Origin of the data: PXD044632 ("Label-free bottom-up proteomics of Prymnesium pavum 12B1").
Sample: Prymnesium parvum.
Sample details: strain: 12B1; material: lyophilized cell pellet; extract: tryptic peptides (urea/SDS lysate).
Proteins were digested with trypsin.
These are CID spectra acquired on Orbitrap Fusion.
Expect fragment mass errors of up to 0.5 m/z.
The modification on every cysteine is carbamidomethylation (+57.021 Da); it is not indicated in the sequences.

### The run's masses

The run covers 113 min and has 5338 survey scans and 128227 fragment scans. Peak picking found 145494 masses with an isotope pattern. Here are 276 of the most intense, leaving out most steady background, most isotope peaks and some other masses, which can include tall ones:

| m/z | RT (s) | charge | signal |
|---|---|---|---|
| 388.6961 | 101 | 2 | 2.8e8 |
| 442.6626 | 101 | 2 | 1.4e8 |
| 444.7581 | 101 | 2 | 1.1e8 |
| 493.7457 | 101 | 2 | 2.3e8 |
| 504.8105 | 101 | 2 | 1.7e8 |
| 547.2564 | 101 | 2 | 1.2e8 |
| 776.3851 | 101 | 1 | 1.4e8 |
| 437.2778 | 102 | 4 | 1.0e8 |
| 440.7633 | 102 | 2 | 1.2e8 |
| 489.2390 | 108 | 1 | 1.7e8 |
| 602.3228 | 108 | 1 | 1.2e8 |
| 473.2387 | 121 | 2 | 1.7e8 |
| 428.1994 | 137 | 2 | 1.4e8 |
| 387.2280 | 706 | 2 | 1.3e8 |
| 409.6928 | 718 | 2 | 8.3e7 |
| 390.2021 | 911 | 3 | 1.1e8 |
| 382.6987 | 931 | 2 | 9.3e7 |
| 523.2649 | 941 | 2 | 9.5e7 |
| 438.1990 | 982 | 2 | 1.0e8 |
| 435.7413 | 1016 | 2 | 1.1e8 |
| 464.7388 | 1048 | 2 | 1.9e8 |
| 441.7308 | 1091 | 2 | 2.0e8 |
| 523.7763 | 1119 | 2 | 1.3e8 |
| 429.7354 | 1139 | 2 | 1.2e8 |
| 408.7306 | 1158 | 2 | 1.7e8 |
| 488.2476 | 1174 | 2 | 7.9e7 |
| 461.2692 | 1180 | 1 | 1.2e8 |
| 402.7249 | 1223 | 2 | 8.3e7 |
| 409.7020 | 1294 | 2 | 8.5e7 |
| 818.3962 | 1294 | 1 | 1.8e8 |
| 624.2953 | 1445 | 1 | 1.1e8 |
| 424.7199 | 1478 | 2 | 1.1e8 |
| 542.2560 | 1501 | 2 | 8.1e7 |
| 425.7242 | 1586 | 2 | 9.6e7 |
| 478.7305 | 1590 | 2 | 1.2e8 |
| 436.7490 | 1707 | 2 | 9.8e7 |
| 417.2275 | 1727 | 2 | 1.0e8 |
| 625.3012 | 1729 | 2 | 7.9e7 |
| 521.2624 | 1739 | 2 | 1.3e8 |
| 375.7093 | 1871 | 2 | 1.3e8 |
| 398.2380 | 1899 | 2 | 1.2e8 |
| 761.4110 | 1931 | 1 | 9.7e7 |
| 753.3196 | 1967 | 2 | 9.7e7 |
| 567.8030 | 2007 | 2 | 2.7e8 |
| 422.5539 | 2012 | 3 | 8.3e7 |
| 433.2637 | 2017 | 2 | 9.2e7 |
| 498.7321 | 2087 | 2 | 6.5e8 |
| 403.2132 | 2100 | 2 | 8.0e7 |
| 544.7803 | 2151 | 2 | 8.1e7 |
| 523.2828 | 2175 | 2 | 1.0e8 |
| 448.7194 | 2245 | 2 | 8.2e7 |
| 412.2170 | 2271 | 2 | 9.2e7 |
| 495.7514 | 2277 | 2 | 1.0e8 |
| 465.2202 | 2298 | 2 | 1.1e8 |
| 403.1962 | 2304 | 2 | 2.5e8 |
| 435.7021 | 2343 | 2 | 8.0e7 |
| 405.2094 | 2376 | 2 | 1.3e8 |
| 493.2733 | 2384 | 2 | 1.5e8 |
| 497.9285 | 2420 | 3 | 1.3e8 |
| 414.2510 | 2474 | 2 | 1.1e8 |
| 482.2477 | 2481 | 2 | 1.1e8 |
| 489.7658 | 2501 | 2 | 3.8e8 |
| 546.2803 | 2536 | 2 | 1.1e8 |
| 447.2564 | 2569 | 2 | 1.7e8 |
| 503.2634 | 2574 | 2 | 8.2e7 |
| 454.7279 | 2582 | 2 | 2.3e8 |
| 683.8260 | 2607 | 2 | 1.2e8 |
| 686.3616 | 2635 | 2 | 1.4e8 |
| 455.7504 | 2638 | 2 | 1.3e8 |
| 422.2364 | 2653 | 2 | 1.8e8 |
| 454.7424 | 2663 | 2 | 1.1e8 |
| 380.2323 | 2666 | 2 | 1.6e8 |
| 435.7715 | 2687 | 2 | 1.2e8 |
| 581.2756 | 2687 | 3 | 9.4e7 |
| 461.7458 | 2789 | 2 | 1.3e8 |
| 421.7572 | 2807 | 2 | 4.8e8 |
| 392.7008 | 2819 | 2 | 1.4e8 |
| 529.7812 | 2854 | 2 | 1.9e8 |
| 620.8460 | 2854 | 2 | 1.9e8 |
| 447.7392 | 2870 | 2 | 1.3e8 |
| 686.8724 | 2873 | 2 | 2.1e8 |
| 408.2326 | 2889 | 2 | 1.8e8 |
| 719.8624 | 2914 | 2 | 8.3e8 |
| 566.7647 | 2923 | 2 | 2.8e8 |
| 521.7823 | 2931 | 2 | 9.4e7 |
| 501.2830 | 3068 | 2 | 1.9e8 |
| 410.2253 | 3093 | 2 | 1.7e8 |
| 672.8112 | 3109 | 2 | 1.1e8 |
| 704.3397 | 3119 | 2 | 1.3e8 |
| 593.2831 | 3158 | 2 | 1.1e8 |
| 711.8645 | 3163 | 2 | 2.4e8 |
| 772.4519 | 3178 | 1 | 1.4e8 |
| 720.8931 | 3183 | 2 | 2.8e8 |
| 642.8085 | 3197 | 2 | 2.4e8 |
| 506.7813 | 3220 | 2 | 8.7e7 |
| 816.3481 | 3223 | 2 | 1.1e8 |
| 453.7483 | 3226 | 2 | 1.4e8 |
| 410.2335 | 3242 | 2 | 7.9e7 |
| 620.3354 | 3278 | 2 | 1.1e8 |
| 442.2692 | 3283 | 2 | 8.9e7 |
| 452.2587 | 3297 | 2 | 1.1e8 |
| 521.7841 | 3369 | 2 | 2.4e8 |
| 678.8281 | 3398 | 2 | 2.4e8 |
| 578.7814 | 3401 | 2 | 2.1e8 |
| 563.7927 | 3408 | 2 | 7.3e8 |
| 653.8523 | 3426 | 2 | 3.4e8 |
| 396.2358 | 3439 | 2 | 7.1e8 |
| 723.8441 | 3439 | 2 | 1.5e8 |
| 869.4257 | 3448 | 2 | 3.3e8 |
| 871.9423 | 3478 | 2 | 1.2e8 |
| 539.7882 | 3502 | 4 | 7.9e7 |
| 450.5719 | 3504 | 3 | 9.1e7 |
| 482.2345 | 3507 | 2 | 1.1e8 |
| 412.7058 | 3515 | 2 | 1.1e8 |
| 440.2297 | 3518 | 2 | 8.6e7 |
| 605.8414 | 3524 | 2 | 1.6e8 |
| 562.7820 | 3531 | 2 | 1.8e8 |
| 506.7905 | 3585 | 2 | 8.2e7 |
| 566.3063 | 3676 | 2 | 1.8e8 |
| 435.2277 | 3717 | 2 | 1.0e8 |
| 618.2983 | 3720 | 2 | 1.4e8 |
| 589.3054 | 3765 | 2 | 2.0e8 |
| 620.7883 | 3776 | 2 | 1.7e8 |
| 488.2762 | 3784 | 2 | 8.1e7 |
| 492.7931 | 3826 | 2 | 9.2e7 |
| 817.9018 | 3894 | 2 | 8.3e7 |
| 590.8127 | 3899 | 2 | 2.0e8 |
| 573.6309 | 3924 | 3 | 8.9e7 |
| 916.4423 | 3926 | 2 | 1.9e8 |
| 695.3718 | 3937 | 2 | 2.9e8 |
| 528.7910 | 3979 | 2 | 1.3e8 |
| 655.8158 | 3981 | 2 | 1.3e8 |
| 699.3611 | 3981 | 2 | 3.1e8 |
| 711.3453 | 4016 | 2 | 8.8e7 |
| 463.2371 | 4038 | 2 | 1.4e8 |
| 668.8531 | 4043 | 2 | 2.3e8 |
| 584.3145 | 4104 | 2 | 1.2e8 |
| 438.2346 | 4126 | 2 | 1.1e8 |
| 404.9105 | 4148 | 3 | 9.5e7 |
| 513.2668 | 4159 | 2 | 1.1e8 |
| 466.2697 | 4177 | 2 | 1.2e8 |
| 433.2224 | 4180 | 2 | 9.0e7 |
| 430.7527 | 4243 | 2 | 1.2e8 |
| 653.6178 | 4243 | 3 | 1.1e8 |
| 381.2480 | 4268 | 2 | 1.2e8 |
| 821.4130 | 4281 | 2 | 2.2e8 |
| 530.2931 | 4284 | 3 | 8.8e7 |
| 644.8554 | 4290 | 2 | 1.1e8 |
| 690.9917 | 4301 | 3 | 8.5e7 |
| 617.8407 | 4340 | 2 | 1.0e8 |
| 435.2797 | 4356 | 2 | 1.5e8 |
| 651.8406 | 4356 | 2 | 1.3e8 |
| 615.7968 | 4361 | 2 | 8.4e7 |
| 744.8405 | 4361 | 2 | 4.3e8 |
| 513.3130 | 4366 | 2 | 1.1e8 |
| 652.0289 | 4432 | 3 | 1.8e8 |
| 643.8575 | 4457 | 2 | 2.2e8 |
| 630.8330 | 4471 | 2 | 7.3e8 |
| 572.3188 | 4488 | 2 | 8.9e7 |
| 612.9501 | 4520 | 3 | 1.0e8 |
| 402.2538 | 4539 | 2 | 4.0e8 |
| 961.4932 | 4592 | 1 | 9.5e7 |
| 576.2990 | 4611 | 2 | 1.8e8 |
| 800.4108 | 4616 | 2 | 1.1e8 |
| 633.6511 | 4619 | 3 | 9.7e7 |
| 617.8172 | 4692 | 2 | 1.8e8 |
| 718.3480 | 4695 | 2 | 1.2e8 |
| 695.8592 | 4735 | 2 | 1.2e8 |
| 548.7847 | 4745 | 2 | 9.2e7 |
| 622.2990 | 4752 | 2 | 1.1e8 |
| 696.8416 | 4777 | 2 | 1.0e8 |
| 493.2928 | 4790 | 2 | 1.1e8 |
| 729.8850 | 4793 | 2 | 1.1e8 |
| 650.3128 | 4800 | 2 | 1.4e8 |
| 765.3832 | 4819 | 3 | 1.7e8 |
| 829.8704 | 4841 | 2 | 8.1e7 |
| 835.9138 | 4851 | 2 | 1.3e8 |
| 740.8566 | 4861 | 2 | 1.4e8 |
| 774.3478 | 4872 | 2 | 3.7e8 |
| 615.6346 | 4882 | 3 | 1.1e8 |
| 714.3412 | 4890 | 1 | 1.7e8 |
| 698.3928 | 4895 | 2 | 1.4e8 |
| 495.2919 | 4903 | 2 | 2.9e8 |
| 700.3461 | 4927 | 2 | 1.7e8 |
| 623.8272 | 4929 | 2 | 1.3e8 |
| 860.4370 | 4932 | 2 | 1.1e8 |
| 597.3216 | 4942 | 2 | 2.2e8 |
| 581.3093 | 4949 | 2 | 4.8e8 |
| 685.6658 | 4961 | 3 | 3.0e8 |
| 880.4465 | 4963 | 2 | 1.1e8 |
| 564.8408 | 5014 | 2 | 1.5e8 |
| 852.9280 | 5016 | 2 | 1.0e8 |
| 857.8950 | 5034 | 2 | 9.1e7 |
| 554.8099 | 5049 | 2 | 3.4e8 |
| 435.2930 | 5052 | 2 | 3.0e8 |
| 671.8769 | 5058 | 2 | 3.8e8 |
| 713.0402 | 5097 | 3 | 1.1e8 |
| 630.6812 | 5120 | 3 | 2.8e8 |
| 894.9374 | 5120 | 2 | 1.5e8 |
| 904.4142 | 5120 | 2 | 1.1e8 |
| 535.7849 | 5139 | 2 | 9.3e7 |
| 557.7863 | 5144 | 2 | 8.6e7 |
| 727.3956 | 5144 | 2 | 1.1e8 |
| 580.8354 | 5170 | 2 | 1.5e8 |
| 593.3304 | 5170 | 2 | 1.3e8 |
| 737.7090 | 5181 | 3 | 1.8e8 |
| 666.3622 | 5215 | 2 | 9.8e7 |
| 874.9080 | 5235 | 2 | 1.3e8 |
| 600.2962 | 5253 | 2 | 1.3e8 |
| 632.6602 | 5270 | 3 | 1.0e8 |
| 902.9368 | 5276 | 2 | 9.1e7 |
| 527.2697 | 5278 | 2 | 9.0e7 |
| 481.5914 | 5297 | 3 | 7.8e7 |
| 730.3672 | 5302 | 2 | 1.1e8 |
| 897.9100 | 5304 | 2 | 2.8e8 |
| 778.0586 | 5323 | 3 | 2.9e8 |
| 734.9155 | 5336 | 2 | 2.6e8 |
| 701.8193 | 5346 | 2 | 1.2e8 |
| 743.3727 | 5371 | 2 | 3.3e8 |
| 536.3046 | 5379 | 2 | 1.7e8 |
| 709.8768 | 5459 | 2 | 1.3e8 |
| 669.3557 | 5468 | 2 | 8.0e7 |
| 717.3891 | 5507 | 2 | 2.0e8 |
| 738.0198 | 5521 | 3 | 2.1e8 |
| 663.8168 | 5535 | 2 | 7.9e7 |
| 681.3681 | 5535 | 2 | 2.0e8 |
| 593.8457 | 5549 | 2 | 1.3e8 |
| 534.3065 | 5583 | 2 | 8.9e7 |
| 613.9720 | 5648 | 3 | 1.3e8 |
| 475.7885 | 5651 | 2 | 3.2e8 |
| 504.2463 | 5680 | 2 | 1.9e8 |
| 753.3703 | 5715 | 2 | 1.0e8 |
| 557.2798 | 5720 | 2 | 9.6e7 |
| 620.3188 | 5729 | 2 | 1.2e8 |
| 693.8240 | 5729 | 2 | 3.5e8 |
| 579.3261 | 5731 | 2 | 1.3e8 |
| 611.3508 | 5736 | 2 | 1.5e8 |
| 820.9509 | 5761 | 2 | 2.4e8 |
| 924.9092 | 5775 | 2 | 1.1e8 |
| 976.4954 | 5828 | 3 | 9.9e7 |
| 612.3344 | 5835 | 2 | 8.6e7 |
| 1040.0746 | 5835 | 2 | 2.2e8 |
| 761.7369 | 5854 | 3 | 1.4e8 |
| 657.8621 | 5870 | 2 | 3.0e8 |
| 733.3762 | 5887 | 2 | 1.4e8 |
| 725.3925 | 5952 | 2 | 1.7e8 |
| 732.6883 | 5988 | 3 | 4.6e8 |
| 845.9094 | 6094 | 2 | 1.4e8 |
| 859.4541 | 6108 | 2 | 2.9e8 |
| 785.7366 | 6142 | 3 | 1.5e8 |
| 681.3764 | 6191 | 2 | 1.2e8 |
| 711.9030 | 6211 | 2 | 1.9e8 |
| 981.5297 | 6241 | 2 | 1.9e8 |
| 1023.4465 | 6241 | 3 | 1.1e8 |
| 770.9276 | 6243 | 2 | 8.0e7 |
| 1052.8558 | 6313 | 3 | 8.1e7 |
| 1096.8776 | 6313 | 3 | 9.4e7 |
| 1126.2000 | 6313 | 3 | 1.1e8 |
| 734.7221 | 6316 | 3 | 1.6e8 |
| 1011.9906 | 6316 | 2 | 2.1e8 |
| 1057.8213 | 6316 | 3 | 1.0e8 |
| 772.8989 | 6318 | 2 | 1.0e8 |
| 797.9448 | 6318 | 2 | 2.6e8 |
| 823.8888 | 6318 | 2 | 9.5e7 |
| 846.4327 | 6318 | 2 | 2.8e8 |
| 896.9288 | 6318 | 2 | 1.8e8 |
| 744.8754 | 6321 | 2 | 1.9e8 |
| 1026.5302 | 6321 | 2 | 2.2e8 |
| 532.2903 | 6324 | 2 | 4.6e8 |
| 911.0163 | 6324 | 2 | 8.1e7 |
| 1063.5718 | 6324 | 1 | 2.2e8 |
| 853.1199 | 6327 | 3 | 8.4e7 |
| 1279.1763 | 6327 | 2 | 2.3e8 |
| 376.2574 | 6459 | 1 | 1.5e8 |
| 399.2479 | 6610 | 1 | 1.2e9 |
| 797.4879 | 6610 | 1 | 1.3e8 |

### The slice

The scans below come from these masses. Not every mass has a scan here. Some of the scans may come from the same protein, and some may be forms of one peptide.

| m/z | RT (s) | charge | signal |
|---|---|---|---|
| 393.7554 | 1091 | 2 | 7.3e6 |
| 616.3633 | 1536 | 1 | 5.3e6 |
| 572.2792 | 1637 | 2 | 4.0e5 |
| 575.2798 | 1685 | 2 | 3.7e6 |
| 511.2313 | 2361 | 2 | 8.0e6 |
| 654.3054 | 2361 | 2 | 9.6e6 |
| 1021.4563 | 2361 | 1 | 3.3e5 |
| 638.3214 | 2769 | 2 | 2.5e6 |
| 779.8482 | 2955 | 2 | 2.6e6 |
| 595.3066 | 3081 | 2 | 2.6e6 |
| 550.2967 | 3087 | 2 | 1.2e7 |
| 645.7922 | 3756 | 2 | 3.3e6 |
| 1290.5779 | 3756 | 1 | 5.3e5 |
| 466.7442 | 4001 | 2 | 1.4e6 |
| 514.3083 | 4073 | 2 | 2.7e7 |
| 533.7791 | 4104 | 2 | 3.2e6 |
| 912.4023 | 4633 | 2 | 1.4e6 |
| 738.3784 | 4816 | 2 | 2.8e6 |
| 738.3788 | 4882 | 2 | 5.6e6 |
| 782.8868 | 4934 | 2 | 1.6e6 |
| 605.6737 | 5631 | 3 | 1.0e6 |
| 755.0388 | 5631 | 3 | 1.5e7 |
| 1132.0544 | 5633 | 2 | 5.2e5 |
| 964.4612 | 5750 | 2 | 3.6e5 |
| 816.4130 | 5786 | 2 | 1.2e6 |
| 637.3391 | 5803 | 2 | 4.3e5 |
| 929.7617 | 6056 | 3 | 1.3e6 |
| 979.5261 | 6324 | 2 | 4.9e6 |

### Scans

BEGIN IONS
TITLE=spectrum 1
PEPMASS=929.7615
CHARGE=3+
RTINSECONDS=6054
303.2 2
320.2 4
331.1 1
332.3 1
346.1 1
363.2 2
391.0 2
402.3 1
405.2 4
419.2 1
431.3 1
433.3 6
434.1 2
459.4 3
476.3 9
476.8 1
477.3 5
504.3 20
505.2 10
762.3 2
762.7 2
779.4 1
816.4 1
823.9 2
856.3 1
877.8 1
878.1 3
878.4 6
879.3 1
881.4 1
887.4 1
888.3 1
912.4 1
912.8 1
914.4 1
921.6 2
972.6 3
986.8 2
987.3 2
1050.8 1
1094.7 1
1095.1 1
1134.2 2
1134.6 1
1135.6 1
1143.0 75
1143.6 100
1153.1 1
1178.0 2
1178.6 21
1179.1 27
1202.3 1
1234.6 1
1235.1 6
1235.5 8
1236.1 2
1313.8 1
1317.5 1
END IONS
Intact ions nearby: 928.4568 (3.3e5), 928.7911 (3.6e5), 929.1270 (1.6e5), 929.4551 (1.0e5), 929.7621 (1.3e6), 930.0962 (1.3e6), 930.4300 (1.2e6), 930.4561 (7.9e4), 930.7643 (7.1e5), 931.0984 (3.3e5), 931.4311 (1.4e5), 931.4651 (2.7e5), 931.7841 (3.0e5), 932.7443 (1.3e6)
Candidates:
- GVYLAPSQYEAGFM(+15.99)SLAHTDEDIEK, 0.90
From: glutamate-1-semialdehyde 2,1-aminomutase (AB1Y20_012004, A0AB34IPD1)
Ion assignments:
320.2  b3
405.2  a4
433.3  b4
434.1  b4 13C
476.3  a5
504.3  y4 or b5
762.3  y20+++
878.1  y23+++
1143.0  y20++ or b21++

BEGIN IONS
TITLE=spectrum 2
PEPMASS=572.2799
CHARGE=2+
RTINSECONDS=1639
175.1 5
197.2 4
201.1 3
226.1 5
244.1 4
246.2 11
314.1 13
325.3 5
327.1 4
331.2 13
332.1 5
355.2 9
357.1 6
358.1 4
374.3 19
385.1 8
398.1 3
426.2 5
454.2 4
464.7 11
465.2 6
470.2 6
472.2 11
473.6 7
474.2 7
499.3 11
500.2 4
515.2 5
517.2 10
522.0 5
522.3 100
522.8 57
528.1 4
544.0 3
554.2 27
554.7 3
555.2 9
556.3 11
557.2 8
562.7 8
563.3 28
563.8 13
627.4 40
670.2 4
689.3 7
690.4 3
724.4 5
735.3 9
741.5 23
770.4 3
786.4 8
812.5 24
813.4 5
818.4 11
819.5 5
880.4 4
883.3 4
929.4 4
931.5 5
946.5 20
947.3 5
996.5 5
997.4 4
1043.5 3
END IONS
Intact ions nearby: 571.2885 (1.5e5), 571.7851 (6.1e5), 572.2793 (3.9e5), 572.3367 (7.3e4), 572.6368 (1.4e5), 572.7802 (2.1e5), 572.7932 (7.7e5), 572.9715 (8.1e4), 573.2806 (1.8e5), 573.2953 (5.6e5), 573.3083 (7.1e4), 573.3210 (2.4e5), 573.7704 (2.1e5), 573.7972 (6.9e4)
Candidates:
- EAMANGPVQAR, 0.99
From: Pre-mRNA-splicing factor SYF1 (AB1Y20_008438, A0AB34ITK0)
Ion assignments:
175.1  y1
201.1  b2
246.2  y2
314.1  b3-H2O or y6++
332.1  b3
357.1  y3-NH3
374.3  y3
385.1  b4-H2O
472.2  y9++
499.3  b5-H2O
517.2  b5
556.3  b6-H2O
563.3  prec-H2O++
627.4  y6
724.4  y7-NH3
741.5  y7
770.4  b8
812.5  y8
813.4  y8 13C
880.4  b9-H2O
996.5  y10-H2O

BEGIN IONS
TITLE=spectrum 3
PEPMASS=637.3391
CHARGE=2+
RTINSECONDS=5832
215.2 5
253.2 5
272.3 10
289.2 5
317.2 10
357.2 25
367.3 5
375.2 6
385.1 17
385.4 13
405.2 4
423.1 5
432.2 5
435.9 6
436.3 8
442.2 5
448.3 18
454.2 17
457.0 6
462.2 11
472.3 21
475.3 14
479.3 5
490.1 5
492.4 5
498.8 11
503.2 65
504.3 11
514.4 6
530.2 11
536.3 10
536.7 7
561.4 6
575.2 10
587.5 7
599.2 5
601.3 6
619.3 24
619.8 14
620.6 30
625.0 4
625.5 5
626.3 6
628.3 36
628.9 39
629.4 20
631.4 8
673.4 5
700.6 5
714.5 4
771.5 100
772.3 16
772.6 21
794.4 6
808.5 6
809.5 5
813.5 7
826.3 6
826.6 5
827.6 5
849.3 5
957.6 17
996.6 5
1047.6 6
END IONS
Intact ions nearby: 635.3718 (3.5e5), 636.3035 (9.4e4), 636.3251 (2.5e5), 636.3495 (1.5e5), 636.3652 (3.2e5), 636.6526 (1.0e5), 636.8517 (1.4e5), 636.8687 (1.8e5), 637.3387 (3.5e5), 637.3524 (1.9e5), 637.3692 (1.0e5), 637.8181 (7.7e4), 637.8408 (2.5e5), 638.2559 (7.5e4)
Candidates:
- DSNWPLLTVTK, 0.99
From: Coatomer subunit alpha (AB1Y20_023311, A0AB34JGL1)
Ion assignments:
272.3  y5-H2O++
289.2  a3
317.2  b3
448.3  y4
475.3  a4
479.3  y8++
503.2  b4
504.3  b4 13C
536.3  y9++
561.4  y5
628.3  prec-H2O++
771.5  y7
808.5  b7-H2O
826.6  b7
957.6  y8

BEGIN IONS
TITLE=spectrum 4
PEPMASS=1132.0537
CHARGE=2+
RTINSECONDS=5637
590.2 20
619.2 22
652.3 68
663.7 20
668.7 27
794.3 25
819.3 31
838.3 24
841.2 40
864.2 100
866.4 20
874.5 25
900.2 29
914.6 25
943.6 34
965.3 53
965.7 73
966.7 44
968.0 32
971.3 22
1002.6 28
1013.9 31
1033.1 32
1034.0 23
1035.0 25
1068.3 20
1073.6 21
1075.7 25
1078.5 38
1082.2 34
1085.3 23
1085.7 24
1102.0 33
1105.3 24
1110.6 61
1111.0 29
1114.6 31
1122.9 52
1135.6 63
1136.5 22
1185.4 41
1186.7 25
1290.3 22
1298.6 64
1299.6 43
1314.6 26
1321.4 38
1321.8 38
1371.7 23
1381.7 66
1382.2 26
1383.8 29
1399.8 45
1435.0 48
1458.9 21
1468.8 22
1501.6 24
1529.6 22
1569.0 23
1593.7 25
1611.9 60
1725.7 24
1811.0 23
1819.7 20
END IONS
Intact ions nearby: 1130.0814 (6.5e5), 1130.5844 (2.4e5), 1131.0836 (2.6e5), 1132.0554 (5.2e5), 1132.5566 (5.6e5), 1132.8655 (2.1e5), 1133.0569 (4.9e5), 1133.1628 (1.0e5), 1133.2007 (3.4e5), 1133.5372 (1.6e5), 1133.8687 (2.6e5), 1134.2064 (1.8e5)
Candidates:
- ISYGGAQQHWGITPDLSTFGK, 0.90
From: glutamate-1-semialdehyde 2,1-aminomutase (AB1Y20_012004, A0AB34IPD1)
Ion assignments:
652.3  y6
864.2  y8
965.7  y9
966.7  y9 13C
1075.7  y20++
1078.5  y10
1110.6  b10-H2O
1122.9  prec-H2O++
1135.6  y11
1136.5  y11 13C
1185.4  b11
1298.6  b12
1299.6  b12 13C
1321.4  y12
1371.7  a13
1381.7  b13-H2O
1399.8  b13
1458.9  y13
1593.7  b15-H2O
1611.9  b15

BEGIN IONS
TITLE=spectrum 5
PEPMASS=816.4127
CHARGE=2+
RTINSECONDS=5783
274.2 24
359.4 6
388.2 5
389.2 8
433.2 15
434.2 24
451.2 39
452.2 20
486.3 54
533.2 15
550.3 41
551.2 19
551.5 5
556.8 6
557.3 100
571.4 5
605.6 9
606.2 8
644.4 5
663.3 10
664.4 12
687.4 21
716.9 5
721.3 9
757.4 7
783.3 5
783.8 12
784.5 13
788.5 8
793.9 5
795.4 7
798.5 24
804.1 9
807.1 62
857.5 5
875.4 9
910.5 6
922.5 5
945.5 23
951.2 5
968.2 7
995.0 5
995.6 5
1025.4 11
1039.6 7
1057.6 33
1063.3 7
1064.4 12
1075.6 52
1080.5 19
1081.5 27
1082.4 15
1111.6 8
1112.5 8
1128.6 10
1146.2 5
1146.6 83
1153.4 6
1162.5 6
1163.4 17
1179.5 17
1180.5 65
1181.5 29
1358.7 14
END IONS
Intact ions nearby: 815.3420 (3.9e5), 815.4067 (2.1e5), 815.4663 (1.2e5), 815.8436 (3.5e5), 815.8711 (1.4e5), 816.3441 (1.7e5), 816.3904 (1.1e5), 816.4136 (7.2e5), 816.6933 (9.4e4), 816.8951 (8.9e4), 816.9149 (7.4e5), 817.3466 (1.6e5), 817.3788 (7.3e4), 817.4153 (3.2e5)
Candidates:
- LQQFGLTSSIAPDPSA, 0.90
From: Adaptor protein ClpS core domain-containing protein (AB1Y20_012421, A0AB34IHT8)
Ion assignments:
274.2  y3
389.2  y4
486.3  y5
557.3  y6
687.4  b6
757.4  y8
788.5  b7
807.1  prec-H2O++
857.5  b8-H2O
875.4  b8
945.5  y10
1057.6  b10-H2O
1075.6  b10
1128.6  b11-H2O
1146.6  b11
1358.7  b13

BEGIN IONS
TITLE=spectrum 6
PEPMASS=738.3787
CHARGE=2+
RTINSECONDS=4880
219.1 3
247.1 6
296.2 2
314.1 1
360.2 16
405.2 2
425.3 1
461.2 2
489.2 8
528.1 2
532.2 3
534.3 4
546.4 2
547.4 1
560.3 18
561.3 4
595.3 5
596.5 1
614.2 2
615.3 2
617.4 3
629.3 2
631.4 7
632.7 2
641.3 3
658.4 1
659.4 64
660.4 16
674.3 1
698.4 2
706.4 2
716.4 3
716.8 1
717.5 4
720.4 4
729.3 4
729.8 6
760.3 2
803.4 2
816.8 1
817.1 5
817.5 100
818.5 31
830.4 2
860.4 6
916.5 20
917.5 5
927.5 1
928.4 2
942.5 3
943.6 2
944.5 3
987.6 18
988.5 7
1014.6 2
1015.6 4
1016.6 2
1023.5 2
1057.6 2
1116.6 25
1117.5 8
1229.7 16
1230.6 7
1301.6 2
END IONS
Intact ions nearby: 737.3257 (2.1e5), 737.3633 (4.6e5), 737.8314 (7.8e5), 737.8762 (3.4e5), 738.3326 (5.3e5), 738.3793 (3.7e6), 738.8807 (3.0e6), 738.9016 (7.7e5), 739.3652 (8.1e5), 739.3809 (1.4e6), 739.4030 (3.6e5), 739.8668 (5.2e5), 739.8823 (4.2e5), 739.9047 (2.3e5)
Candidates:
- M(+15.99)VIEAVPSVEMVR, 0.99
From: glutamate-1-semialdehyde 2,1-aminomutase (AB1Y20_012004, A0AB34IPD1)
Ion assignments:
219.1  a2
247.1  b2
360.2  b3
405.2  y3
489.2  b4
534.3  y4
560.3  b5
561.3  b5 13C
631.4  a6
641.3  b6-H2O
659.4  b6
660.4  b6 13C
720.4  y6
817.5  y7
818.5  y7 13C
916.5  y8
917.5  y8 13C
942.5  b9
987.6  y9
988.5  y9 13C
1116.6  y10
1117.5  y10 13C
1229.7  y11
1230.6  y11 13C

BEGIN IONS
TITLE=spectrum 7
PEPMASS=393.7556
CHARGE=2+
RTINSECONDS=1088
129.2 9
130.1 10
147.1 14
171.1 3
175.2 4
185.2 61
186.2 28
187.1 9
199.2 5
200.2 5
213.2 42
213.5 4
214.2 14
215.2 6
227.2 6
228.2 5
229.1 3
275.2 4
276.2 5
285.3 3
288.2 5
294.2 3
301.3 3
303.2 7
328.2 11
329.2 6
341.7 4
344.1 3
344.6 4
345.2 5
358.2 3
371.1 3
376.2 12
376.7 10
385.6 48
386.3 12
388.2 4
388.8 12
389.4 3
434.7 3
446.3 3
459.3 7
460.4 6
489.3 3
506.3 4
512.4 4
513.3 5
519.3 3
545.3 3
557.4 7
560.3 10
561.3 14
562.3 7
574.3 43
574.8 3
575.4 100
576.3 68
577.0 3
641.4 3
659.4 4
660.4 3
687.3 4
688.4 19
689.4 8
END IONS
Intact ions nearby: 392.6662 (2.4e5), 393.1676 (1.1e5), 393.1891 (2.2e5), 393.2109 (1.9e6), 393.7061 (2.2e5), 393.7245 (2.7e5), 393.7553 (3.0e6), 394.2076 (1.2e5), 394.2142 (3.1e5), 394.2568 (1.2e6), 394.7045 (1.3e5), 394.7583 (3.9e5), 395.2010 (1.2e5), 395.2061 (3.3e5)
Candidates:
- VLDAIKK, 0.98
From: glutamate-1-semialdehyde 2,1-aminomutase (AB1Y20_012004, A0AB34IPD1)
Ion assignments:
129.2  y1-H2O
130.1  y1-NH3
147.1  y1
185.2  a2
213.2  b2
275.2  y2
328.2  b3
385.6  prec-NH3++
388.2  y3
459.3  y4
512.4  b5
557.4  y5-NH3
574.3  y5

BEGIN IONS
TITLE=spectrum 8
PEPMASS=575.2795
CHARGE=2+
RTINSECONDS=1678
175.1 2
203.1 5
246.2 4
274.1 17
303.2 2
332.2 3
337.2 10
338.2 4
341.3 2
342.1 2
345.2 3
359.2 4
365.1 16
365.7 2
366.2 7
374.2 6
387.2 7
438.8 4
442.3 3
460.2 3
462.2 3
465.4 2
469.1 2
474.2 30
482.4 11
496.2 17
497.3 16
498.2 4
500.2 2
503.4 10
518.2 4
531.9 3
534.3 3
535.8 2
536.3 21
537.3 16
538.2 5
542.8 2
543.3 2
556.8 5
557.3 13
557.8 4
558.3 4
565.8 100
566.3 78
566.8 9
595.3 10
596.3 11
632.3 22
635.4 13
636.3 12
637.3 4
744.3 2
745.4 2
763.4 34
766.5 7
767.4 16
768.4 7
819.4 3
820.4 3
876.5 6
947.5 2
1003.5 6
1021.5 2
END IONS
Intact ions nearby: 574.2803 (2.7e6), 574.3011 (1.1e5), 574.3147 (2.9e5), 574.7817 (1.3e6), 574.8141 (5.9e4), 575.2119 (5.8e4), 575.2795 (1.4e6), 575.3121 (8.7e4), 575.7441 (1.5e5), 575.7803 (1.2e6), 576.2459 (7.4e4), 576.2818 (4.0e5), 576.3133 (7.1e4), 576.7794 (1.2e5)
Candidates:
- SDALMEEARK, 0.99
From: glutamate-1-semialdehyde 2,1-aminomutase (AB1Y20_012004, A0AB34IPD1)
Ion assignments:
175.1  a2
203.1  b2
246.2  a3
274.1  b3
303.2  y2
359.2  a4
374.2  y3
387.2  b4
438.8  y7++
474.2  y8++
500.2  b5-H2O
503.4  y4
518.2  b5
531.9  y9++
566.3  prec-H2O++
632.3  y5
745.4  y6-H2O
763.4  y6
819.4  a8
876.5  y7
947.5  y8
1003.5  b9

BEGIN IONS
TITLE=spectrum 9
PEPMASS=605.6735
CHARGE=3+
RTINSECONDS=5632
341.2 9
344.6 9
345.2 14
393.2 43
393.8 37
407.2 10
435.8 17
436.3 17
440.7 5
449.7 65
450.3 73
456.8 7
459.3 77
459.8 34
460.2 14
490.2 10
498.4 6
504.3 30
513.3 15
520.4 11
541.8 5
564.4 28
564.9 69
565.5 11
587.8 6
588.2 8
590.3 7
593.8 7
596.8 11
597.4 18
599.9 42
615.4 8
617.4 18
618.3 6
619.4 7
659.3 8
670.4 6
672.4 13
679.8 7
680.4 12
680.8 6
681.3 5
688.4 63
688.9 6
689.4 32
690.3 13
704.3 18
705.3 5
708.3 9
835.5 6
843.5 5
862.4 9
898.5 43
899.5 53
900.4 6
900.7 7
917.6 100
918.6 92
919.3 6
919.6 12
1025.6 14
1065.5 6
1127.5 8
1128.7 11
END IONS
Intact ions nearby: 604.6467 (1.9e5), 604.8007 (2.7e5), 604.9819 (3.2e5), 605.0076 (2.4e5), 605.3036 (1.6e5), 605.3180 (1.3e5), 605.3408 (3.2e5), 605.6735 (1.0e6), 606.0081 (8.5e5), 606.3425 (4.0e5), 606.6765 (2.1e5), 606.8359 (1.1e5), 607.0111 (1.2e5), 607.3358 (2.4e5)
Candidates:
- ERPAYAPLPNSVLFLK, 0.99
From: Coatomer subunit alpha (AB1Y20_023311, A0AB34JGL1)
Ion assignments:
344.6  b6++
393.2  b7++
407.2  y3
436.3  b4-H2O
440.7  b8-H2O++
449.7  b8++
459.3  y8++
498.4  b9++
520.4  y4
564.4  y10++
617.4  b5
618.3  b5 13C
619.4  y5
670.4  b6-H2O
672.4  y12-H2O++
688.4  b6
843.5  y15++
898.5  b8
917.6  y8
1127.5  y10

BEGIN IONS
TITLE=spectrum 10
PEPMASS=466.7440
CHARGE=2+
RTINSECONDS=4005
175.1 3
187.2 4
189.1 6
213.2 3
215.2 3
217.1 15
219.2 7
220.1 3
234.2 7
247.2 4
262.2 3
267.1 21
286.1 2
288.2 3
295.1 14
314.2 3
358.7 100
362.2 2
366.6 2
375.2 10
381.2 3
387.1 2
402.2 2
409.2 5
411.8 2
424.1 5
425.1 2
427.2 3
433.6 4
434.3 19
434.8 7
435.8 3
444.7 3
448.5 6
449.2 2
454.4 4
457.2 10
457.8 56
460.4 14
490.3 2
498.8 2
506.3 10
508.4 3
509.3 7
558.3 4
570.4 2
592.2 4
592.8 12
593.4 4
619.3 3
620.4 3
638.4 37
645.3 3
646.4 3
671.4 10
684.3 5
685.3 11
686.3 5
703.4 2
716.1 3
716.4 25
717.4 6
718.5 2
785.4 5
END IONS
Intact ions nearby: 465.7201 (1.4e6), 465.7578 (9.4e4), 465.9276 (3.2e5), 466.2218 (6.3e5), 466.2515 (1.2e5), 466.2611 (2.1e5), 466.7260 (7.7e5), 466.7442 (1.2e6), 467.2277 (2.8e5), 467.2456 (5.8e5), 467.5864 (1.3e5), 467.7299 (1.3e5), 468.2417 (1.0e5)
Candidates:
- DTPLMSIR, 0.99
From: Coatomer subunit alpha (AB1Y20_023311, A0AB34JGL1)
Ion assignments:
175.1  y1
189.1  a2
217.1  b2
286.1  a3
288.2  y2
314.2  b3
358.7  y6++
375.2  y3
427.2  b4
457.8  prec-H2O++
506.3  y4
558.3  b5
619.3  y5
645.3  b6
716.4  y6
717.4  y6 13C

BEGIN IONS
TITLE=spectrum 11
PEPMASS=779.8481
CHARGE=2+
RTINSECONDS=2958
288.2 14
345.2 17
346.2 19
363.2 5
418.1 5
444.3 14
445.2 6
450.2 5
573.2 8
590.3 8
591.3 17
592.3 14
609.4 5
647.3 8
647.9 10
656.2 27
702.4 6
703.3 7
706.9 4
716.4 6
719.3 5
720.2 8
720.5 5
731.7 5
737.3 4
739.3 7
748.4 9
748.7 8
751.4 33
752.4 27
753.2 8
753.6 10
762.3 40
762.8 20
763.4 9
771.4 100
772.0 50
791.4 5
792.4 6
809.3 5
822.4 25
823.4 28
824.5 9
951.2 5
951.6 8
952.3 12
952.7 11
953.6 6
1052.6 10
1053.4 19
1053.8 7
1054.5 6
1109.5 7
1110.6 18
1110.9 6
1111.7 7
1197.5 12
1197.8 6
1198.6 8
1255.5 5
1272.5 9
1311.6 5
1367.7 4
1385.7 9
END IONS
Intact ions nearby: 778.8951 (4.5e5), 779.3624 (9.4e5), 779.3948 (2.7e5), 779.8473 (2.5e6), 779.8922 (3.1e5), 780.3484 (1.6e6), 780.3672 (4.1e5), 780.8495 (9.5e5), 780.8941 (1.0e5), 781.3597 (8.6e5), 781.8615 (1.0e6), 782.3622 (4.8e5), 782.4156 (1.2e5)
Candidates:
- FTNSGTEACM(+15.99)GVLR, 0.99
From: glutamate-1-semialdehyde 2,1-aminomutase (AB1Y20_012004, A0AB34IPD1)
Ion assignments:
288.2  y2
345.2  b3-H2O
346.2  b3-NH3
363.2  b3
444.3  y4
445.2  y4 13C
450.2  b4
573.2  y5-H2O
590.3  b6-H2O
591.3  y5 or b6-NH3
719.3  b7-H2O
737.3  b7
751.4  y6
791.4  b8-NH3
822.4  y7
951.6  y8
1052.6  y9
1109.5  y10
1367.7  b13-NH3

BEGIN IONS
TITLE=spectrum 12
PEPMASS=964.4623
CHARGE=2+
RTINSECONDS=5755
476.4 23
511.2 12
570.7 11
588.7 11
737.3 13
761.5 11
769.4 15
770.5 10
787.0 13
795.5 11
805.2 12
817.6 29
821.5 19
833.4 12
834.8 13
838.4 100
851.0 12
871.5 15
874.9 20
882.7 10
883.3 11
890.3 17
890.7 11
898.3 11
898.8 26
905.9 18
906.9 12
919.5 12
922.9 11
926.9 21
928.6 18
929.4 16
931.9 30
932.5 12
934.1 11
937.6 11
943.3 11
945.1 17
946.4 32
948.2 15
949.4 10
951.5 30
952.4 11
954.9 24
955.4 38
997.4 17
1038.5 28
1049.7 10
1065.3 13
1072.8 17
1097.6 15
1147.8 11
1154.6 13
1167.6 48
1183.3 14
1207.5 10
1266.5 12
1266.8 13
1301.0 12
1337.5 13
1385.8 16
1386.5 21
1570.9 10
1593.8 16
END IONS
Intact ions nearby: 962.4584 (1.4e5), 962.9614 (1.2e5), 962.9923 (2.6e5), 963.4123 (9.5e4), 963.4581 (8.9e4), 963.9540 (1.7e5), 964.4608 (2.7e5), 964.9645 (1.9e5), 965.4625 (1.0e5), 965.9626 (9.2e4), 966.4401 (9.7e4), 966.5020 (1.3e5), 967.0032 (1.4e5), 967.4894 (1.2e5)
Candidates:
- DIYQAAVESLPNEYSTK, 0.99
From: Pre-mRNA-splicing factor SYF1 (AB1Y20_008438, A0AB34ITK0)
Ion assignments:
476.4  y8++
761.5  b7
838.4  y7
890.3  b8
951.5  y8
952.4  y8 13C
955.4  prec-H2O++
1038.5  y9
1167.6  y10
1266.5  y11
1337.5  y12
1593.8  b14

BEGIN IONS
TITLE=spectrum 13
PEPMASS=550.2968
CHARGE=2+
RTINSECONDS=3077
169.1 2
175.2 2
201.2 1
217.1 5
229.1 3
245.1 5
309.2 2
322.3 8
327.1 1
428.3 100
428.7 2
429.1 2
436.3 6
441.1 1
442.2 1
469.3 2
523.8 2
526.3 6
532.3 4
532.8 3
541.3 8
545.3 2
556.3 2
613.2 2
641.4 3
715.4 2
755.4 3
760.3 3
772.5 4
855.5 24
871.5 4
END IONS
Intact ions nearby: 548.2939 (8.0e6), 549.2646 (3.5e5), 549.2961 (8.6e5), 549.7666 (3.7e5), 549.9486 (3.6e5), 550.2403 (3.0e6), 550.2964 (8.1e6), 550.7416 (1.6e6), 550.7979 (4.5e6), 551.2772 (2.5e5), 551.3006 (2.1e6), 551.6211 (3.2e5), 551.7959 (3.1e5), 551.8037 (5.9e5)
Candidates:
- IMPGGVSSPVR, 0.90
From: glutamate-1-semialdehyde 2,1-aminomutase (AB1Y20_012004, A0AB34IPD1)
Ion assignments:
175.2  y1
217.1  a2
245.1  b2
428.3  y9++
541.3  prec-H2O++
855.5  y9

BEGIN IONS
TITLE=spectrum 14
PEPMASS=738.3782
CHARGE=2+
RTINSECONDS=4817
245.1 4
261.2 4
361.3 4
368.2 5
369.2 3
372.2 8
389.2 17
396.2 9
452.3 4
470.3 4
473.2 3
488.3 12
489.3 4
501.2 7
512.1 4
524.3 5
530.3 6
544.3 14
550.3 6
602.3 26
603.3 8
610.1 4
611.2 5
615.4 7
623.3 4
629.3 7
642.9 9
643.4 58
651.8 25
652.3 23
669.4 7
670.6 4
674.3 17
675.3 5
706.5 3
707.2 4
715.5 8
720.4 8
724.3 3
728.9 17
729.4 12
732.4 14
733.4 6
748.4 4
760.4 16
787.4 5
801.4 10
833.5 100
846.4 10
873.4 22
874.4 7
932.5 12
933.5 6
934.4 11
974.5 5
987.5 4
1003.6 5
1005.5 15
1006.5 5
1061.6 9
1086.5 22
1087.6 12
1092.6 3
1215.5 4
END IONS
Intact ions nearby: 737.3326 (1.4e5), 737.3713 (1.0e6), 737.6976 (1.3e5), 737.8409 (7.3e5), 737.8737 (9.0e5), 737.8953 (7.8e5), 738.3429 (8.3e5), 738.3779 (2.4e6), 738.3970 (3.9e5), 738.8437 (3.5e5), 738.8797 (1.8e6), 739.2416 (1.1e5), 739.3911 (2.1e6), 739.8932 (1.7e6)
Candidates:
- MVIEAVPSVEM(+15.99)VR, 0.99
From: glutamate-1-semialdehyde 2,1-aminomutase (AB1Y20_012004, A0AB34IPD1)
Ion assignments:
473.2  b4
544.3  b5
550.3  y4
623.3  y11++
643.4  b6
729.4  prec-H2O++
833.5  y7
932.5  y8
933.5  y8 13C
1003.6  y9

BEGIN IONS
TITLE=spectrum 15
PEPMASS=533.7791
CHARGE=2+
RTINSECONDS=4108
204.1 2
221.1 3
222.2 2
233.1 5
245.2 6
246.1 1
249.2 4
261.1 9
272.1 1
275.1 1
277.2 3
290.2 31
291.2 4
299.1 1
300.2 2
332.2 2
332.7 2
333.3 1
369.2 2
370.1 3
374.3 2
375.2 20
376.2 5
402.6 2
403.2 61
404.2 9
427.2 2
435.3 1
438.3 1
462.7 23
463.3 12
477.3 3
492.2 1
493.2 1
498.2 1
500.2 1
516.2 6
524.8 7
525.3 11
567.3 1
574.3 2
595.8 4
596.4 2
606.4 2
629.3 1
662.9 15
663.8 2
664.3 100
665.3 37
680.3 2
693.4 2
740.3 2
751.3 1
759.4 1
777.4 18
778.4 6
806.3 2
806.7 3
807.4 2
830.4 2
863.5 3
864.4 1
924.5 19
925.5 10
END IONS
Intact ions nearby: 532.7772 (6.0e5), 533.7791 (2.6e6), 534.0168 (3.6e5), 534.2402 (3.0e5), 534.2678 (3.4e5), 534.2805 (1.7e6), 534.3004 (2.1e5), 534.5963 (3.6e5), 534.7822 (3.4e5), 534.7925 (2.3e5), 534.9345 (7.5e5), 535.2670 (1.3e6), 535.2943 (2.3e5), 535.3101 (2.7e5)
Candidates:
- AAFLPEYAGK, 0.99
From: Coatomer subunit alpha (AB1Y20_023311, A0AB34JGL1)
Ion assignments:
290.2  b3
375.2  a4
403.2  b4
404.2  b4 13C
462.7  y8++
524.8  prec-H2O++
664.3  y6
665.3  y6 13C
777.4  y7
778.4  y7 13C
863.5  b8
864.4  b8 13C
924.5  y8
925.5  y8 13C

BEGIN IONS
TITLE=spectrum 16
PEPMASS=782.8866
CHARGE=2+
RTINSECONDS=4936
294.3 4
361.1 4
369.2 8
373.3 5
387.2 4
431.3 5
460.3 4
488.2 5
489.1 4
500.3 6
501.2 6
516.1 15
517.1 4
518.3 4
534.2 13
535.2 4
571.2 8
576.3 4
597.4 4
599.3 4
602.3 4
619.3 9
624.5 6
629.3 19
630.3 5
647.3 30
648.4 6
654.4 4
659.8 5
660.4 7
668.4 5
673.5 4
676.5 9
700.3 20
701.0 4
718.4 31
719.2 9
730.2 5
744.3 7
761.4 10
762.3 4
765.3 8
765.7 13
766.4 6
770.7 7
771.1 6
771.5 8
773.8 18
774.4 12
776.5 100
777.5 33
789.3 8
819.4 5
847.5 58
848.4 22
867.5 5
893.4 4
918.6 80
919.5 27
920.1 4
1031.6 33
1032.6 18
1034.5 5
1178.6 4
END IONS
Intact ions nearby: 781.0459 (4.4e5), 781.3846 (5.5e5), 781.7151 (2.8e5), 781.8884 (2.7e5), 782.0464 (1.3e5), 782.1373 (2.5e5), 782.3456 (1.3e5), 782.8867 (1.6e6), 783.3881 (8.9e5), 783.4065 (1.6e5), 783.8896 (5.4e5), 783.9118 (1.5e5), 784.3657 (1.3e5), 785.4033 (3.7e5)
Candidates:
- EEAGFIAAPTFQGAR, 0.90
From: Pre-mRNA-splicing factor SYF1 (AB1Y20_008438, A0AB34ITK0)
Ion assignments:
369.2  b4-H2O
387.2  b4
431.3  y4
516.1  b5-H2O or y10++
534.2  b5
535.2  b5 13C
619.3  a6
629.3  b6-H2O
647.3  b6
648.4  b6 13C
700.3  b7-H2O
718.4  b7
719.2  b7 13C
761.4  a8
771.5  b8-H2O
773.8  prec-H2O++
776.5  y7
777.5  y7 13C
789.3  b8
847.5  y8
848.4  y8 13C
918.6  y9
919.5  y9 13C
1031.6  y10
1032.6  y10 13C
1178.6  y11

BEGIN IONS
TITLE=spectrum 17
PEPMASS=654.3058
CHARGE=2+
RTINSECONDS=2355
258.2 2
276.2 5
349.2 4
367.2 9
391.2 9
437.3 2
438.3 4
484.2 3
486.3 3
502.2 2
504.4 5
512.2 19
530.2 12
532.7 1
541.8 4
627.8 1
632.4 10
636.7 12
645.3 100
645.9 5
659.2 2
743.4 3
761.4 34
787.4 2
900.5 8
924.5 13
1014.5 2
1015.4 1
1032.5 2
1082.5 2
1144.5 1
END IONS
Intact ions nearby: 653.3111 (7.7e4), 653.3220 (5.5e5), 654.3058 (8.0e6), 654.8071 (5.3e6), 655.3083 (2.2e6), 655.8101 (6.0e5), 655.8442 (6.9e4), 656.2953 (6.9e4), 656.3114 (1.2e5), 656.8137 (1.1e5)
Candidates:
- QPGTYEQLDEK, 0.99
From: glutamate-1-semialdehyde 2,1-aminomutase (AB1Y20_012004, A0AB34IPD1)
Ion assignments:
258.2  y2-H2O
276.2  y2
367.2  b4-NH3
391.2  y3
486.3  y4-H2O
504.4  y4
530.2  b5-NH3
541.8  y9++
632.4  y5
645.3  prec-H2O++
743.4  y6-H2O
761.4  y6
787.4  b7-NH3
900.5  b8-NH3
924.5  y7
1014.5  b9-H2O
1032.5  b9
1082.5  y9
1144.5  b10-NH3

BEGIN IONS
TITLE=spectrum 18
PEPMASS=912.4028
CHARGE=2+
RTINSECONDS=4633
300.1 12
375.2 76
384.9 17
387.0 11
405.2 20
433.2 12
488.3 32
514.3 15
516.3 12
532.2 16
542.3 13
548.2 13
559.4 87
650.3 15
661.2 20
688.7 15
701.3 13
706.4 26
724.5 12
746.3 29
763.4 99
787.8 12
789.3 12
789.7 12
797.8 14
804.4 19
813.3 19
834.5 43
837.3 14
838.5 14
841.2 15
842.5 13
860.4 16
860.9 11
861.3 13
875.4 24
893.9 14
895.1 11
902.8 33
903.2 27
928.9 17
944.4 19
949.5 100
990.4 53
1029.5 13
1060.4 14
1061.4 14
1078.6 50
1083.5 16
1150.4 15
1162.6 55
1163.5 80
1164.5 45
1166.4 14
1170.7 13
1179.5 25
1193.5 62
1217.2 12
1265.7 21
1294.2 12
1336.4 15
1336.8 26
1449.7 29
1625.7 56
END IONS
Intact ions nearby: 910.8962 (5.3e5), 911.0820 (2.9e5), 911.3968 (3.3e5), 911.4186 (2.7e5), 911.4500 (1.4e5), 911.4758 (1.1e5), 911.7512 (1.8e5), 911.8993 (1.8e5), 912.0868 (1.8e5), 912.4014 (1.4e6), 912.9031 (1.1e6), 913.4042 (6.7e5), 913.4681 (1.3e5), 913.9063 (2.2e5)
Candidates: none found

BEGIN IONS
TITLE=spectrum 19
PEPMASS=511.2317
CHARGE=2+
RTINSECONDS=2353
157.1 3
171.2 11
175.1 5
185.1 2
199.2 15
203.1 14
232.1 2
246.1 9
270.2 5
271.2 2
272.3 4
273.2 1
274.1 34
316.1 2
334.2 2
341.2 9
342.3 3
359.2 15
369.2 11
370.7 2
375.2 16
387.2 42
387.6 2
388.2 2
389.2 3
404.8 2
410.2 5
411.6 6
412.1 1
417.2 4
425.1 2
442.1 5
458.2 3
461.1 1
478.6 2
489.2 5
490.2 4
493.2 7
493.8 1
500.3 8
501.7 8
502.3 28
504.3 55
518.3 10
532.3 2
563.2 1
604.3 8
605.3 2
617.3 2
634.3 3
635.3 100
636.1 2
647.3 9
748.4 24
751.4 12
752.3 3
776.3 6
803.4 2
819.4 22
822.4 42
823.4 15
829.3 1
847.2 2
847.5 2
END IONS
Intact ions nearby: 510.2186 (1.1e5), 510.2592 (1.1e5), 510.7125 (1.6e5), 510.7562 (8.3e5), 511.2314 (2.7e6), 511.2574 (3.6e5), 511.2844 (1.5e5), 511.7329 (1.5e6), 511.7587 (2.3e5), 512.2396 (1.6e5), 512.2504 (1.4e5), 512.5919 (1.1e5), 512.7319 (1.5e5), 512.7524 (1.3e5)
Compared with scan 8, this peptide measures about 128.10 Da lighter. The peaks in common include that scan's b2, b3, b4 and b5. Moved by the same mass: that scan's y4 to 375.2 (y3 here), y5 to 504.3 (y4 here), y6 to 635.3 (y5 here), y7 to 748.4 (y6 here), y8 to 819.4 (y7 here).
Candidates:
- SDALMEEAR, 0.99
From: glutamate-1-semialdehyde 2,1-aminomutase (AB1Y20_012004, A0AB34IPD1)
Ion assignments:
157.1  y1-H2O
203.1  b2
246.1  a3 or y2
274.1  b3
359.2  a4
369.2  b4-H2O
375.2  y3
387.2  b4
410.2  y7++
500.3  b5-H2O
502.3  prec-H2O++
504.3  y4
518.3  b5
635.3  y5
636.1  y5 13C
647.3  b6
748.4  y6
776.3  b7
819.4  y7
847.5  b8

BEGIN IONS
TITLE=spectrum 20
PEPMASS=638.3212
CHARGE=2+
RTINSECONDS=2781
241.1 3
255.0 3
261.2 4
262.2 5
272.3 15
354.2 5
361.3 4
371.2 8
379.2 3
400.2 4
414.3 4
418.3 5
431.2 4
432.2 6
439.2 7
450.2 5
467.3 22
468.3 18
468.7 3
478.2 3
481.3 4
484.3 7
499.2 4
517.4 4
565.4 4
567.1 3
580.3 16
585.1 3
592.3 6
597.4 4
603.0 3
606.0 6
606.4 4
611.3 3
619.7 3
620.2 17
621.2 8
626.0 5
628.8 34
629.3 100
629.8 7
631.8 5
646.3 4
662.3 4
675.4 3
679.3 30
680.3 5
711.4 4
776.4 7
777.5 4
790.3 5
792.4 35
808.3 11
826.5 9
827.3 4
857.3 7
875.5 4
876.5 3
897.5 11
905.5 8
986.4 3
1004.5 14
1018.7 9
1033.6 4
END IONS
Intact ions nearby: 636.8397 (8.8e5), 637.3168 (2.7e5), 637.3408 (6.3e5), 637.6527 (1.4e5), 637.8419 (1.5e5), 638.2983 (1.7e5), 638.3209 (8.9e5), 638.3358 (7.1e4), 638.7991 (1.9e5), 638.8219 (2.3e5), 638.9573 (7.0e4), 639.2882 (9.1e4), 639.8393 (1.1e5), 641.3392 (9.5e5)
Candidates:
- QELIISNSEDK, 0.98
From: Coatomer subunit alpha (AB1Y20_023311, A0AB34JGL1)
Ion assignments:
241.1  b2-NH3
262.2  y2
354.2  b3-NH3
371.2  b3
467.3  b4-NH3
478.2  y4
484.3  b4
580.3  b5-NH3
592.3  y5
597.4  b5
629.3  prec-H2O++
662.3  y6-NH3
679.3  y6
680.3  y6 13C
792.4  y7
905.5  y8
1018.7  y9

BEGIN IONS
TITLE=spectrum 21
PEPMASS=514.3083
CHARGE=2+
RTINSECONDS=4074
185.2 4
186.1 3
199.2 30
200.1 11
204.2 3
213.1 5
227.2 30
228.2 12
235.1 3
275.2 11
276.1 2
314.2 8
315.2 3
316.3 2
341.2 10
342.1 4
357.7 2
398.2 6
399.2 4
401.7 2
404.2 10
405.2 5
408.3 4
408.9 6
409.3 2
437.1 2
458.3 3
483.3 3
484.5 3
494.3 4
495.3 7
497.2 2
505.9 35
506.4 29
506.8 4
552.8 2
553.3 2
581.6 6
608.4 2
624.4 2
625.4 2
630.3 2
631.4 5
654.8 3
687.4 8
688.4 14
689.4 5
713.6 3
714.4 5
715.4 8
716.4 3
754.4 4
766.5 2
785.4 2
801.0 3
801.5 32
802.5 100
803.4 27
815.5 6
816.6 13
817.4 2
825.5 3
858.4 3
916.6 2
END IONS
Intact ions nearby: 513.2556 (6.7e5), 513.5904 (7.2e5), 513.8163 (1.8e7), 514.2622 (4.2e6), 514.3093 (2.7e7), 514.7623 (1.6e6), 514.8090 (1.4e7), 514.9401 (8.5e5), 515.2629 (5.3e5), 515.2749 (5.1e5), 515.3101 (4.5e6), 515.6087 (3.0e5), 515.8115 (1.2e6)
Candidates:
- LINGILEAGK, 0.99
From: glutamate-1-semialdehyde 2,1-aminomutase (AB1Y20_012004, A0AB34IPD1)
Ion assignments:
199.2  a2
204.2  y2
227.2  b2
275.2  y3
341.2  b3
398.2  b4
404.2  y4
483.3  a5
494.3  b5-NH3
624.4  b6
630.3  y6
687.4  y7
801.5  y8

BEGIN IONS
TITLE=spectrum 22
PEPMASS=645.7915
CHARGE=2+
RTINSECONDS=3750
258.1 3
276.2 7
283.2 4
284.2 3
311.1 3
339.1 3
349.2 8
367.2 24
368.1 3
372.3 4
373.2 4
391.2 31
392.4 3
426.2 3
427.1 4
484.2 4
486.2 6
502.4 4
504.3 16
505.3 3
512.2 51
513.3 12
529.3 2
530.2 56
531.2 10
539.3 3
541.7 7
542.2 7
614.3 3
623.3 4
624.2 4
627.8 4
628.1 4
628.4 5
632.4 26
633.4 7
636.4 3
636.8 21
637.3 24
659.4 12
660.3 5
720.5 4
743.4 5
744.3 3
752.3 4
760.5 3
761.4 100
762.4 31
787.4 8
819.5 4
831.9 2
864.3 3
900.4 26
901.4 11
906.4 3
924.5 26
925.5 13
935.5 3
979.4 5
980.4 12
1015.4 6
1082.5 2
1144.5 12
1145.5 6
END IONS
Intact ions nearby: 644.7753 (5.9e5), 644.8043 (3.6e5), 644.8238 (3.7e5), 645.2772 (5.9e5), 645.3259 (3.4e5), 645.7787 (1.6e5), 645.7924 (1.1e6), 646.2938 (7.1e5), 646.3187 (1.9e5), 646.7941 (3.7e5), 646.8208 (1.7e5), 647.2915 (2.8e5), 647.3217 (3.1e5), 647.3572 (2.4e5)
Relative to scan 17, this peptide measures about 17.03 Da lighter. Shared peaks include scan 17's y2, y3, y4, y5, y6, y7 and y9. Shifted by that mass: that scan's b9 to 1015.4.
Candidates:
- (-17.03)-QPGTYEQLDEK, 0.99
From: glutamate-1-semialdehyde 2,1-aminomutase (AB1Y20_012004, A0AB34IPD1)
Ion assignments:
258.1  y2-H2O
276.2  y2
339.1  a4
349.2  b4-H2O
367.2  b4
368.1  b4 13C
391.2  y3
392.4  y3 13C
486.2  y4-H2O
504.3  y4
505.3  y4 13C
512.2  b5-H2O
530.2  b5
531.2  b5 13C
614.3  y5-H2O
632.4  y5
633.4  y5 13C
636.8  prec-H2O++
659.4  b6
660.3  b6 13C
743.4  y6-H2O
761.4  y6
762.4  y6 13C
787.4  b7
900.4  b8
901.4  b8 13C
906.4  y7-H2O
924.5  y7
925.5  y7 13C
1015.4  b9
1082.5  y9
1144.5  b10
1145.5  b10 13C

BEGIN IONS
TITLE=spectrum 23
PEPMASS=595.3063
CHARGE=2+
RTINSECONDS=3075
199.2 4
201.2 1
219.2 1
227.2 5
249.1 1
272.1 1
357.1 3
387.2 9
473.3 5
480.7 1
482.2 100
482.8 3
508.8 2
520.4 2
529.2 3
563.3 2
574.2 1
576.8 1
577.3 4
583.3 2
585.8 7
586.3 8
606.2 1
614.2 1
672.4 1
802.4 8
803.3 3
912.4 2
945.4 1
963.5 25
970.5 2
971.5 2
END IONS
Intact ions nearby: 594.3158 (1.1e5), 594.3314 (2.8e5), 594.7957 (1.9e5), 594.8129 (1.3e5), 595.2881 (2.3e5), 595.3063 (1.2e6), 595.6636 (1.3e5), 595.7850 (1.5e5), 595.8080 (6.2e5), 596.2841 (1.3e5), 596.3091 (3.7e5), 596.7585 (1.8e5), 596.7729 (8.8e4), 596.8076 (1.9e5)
Candidates:
- LLPGTMTAEEK, 0.85
From: Coatomer subunit alpha (AB1Y20_023311, A0AB34JGL1)
Ion assignments:
199.2  a2
227.2  b2
387.2  y3-H2O
473.3  y9-H2O++
482.2  b5 or y9++
577.3  y5
586.3  prec-H2O++
963.5  y9

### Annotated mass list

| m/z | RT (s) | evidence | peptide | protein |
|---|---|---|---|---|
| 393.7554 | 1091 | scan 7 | VLDAIKK | glutamate-1-semialdehyde 2,1-aminomutase (A0AB34IPD1) |
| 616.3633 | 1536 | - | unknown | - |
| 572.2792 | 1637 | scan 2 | EAMANGPVQAR | Pre-mRNA-splicing factor SYF1 (A0AB34ITK0) |
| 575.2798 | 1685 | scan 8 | SDALMEEARK | glutamate-1-semialdehyde 2,1-aminomutase (A0AB34IPD1) |
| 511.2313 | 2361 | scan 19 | SDALMEEAR | glutamate-1-semialdehyde 2,1-aminomutase (A0AB34IPD1) |
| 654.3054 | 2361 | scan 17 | QPGTYEQLDEK | glutamate-1-semialdehyde 2,1-aminomutase (A0AB34IPD1) |
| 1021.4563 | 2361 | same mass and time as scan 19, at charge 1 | SDALMEEAR | glutamate-1-semialdehyde 2,1-aminomutase (A0AB34IPD1) |
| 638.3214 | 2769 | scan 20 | QELIISNSEDK | Coatomer subunit alpha (A0AB34JGL1) |
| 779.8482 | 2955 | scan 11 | FTNSGTEACM(+15.99)GVLR | glutamate-1-semialdehyde 2,1-aminomutase (A0AB34IPD1) |
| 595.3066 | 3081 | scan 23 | LLPGTMTAEEK | Coatomer subunit alpha (A0AB34JGL1) |
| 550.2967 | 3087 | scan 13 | IMPGGVSSPVR | glutamate-1-semialdehyde 2,1-aminomutase (A0AB34IPD1) |
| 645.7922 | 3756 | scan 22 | (-17.03)-QPGTYEQLDEK | glutamate-1-semialdehyde 2,1-aminomutase (A0AB34IPD1) |
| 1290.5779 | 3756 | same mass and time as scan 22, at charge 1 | (-17.03)-QPGTYEQLDEK | glutamate-1-semialdehyde 2,1-aminomutase (A0AB34IPD1) |
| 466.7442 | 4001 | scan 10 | DTPLMSIR | Coatomer subunit alpha (A0AB34JGL1) |
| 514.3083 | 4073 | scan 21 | LINGILEAGK | glutamate-1-semialdehyde 2,1-aminomutase (A0AB34IPD1) |
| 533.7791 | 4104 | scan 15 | AAFLPEYAGK | Coatomer subunit alpha (A0AB34JGL1) |
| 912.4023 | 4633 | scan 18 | unknown | - |
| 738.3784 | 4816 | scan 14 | MVIEAVPSVEM(+15.99)VR | glutamate-1-semialdehyde 2,1-aminomutase (A0AB34IPD1) |
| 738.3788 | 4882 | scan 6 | M(+15.99)VIEAVPSVEMVR | glutamate-1-semialdehyde 2,1-aminomutase (A0AB34IPD1) |
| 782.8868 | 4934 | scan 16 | EEAGFIAAPTFQGAR | Pre-mRNA-splicing factor SYF1 (A0AB34ITK0) |
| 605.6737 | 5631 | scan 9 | ERPAYAPLPNSVLFLK | Coatomer subunit alpha (A0AB34JGL1) |
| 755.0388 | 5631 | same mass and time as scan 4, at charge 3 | ISYGGAQQHWGITPDLSTFGK | glutamate-1-semialdehyde 2,1-aminomutase (A0AB34IPD1) |
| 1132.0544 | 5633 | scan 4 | ISYGGAQQHWGITPDLSTFGK | glutamate-1-semialdehyde 2,1-aminomutase (A0AB34IPD1) |
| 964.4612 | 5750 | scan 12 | DIYQAAVESLPNEYSTK | Pre-mRNA-splicing factor SYF1 (A0AB34ITK0) |
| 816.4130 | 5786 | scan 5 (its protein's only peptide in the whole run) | LQQFGLTSSIAPDPSA | Adaptor protein ClpS core domain-containing protein (A0AB34IHT8) (rests on one peptide) |
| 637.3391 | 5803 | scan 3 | DSNWPLLTVTK | Coatomer subunit alpha (A0AB34JGL1) |
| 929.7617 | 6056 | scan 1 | GVYLAPSQYEAGFM(+15.99)SLAHTDEDIEK | glutamate-1-semialdehyde 2,1-aminomutase (A0AB34IPD1) |
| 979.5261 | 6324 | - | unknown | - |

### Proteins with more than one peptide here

- Scans 1, 4, 6, 7, 8, 11, 13, 14, 17, 19, 21 and 22: 10 peptides of glutamate-1-semialdehyde 2,1-aminomutase (AB1Y20_012004, A0AB34IPD1). These scans cover residues 39-59, 106-112, 133-159, 280-300, 352-362, 366-375 and 424-448 of its 460 residues.
- Scans 2, 12 and 16: 3 peptides of Pre-mRNA-splicing factor SYF1 (AB1Y20_008438, A0AB34ITK0). These scans cover residues 466-476, 647-663 and 774-788 of its 861 residues.
- Scans 3, 9, 10, 15, 20 and 23: 6 peptides of Coatomer subunit alpha (AB1Y20_023311, A0AB34JGL1). These scans cover residues 203-213, 314-324, 375-390, 404-411, 861-871 and 1230-1239 of its 1264 residues.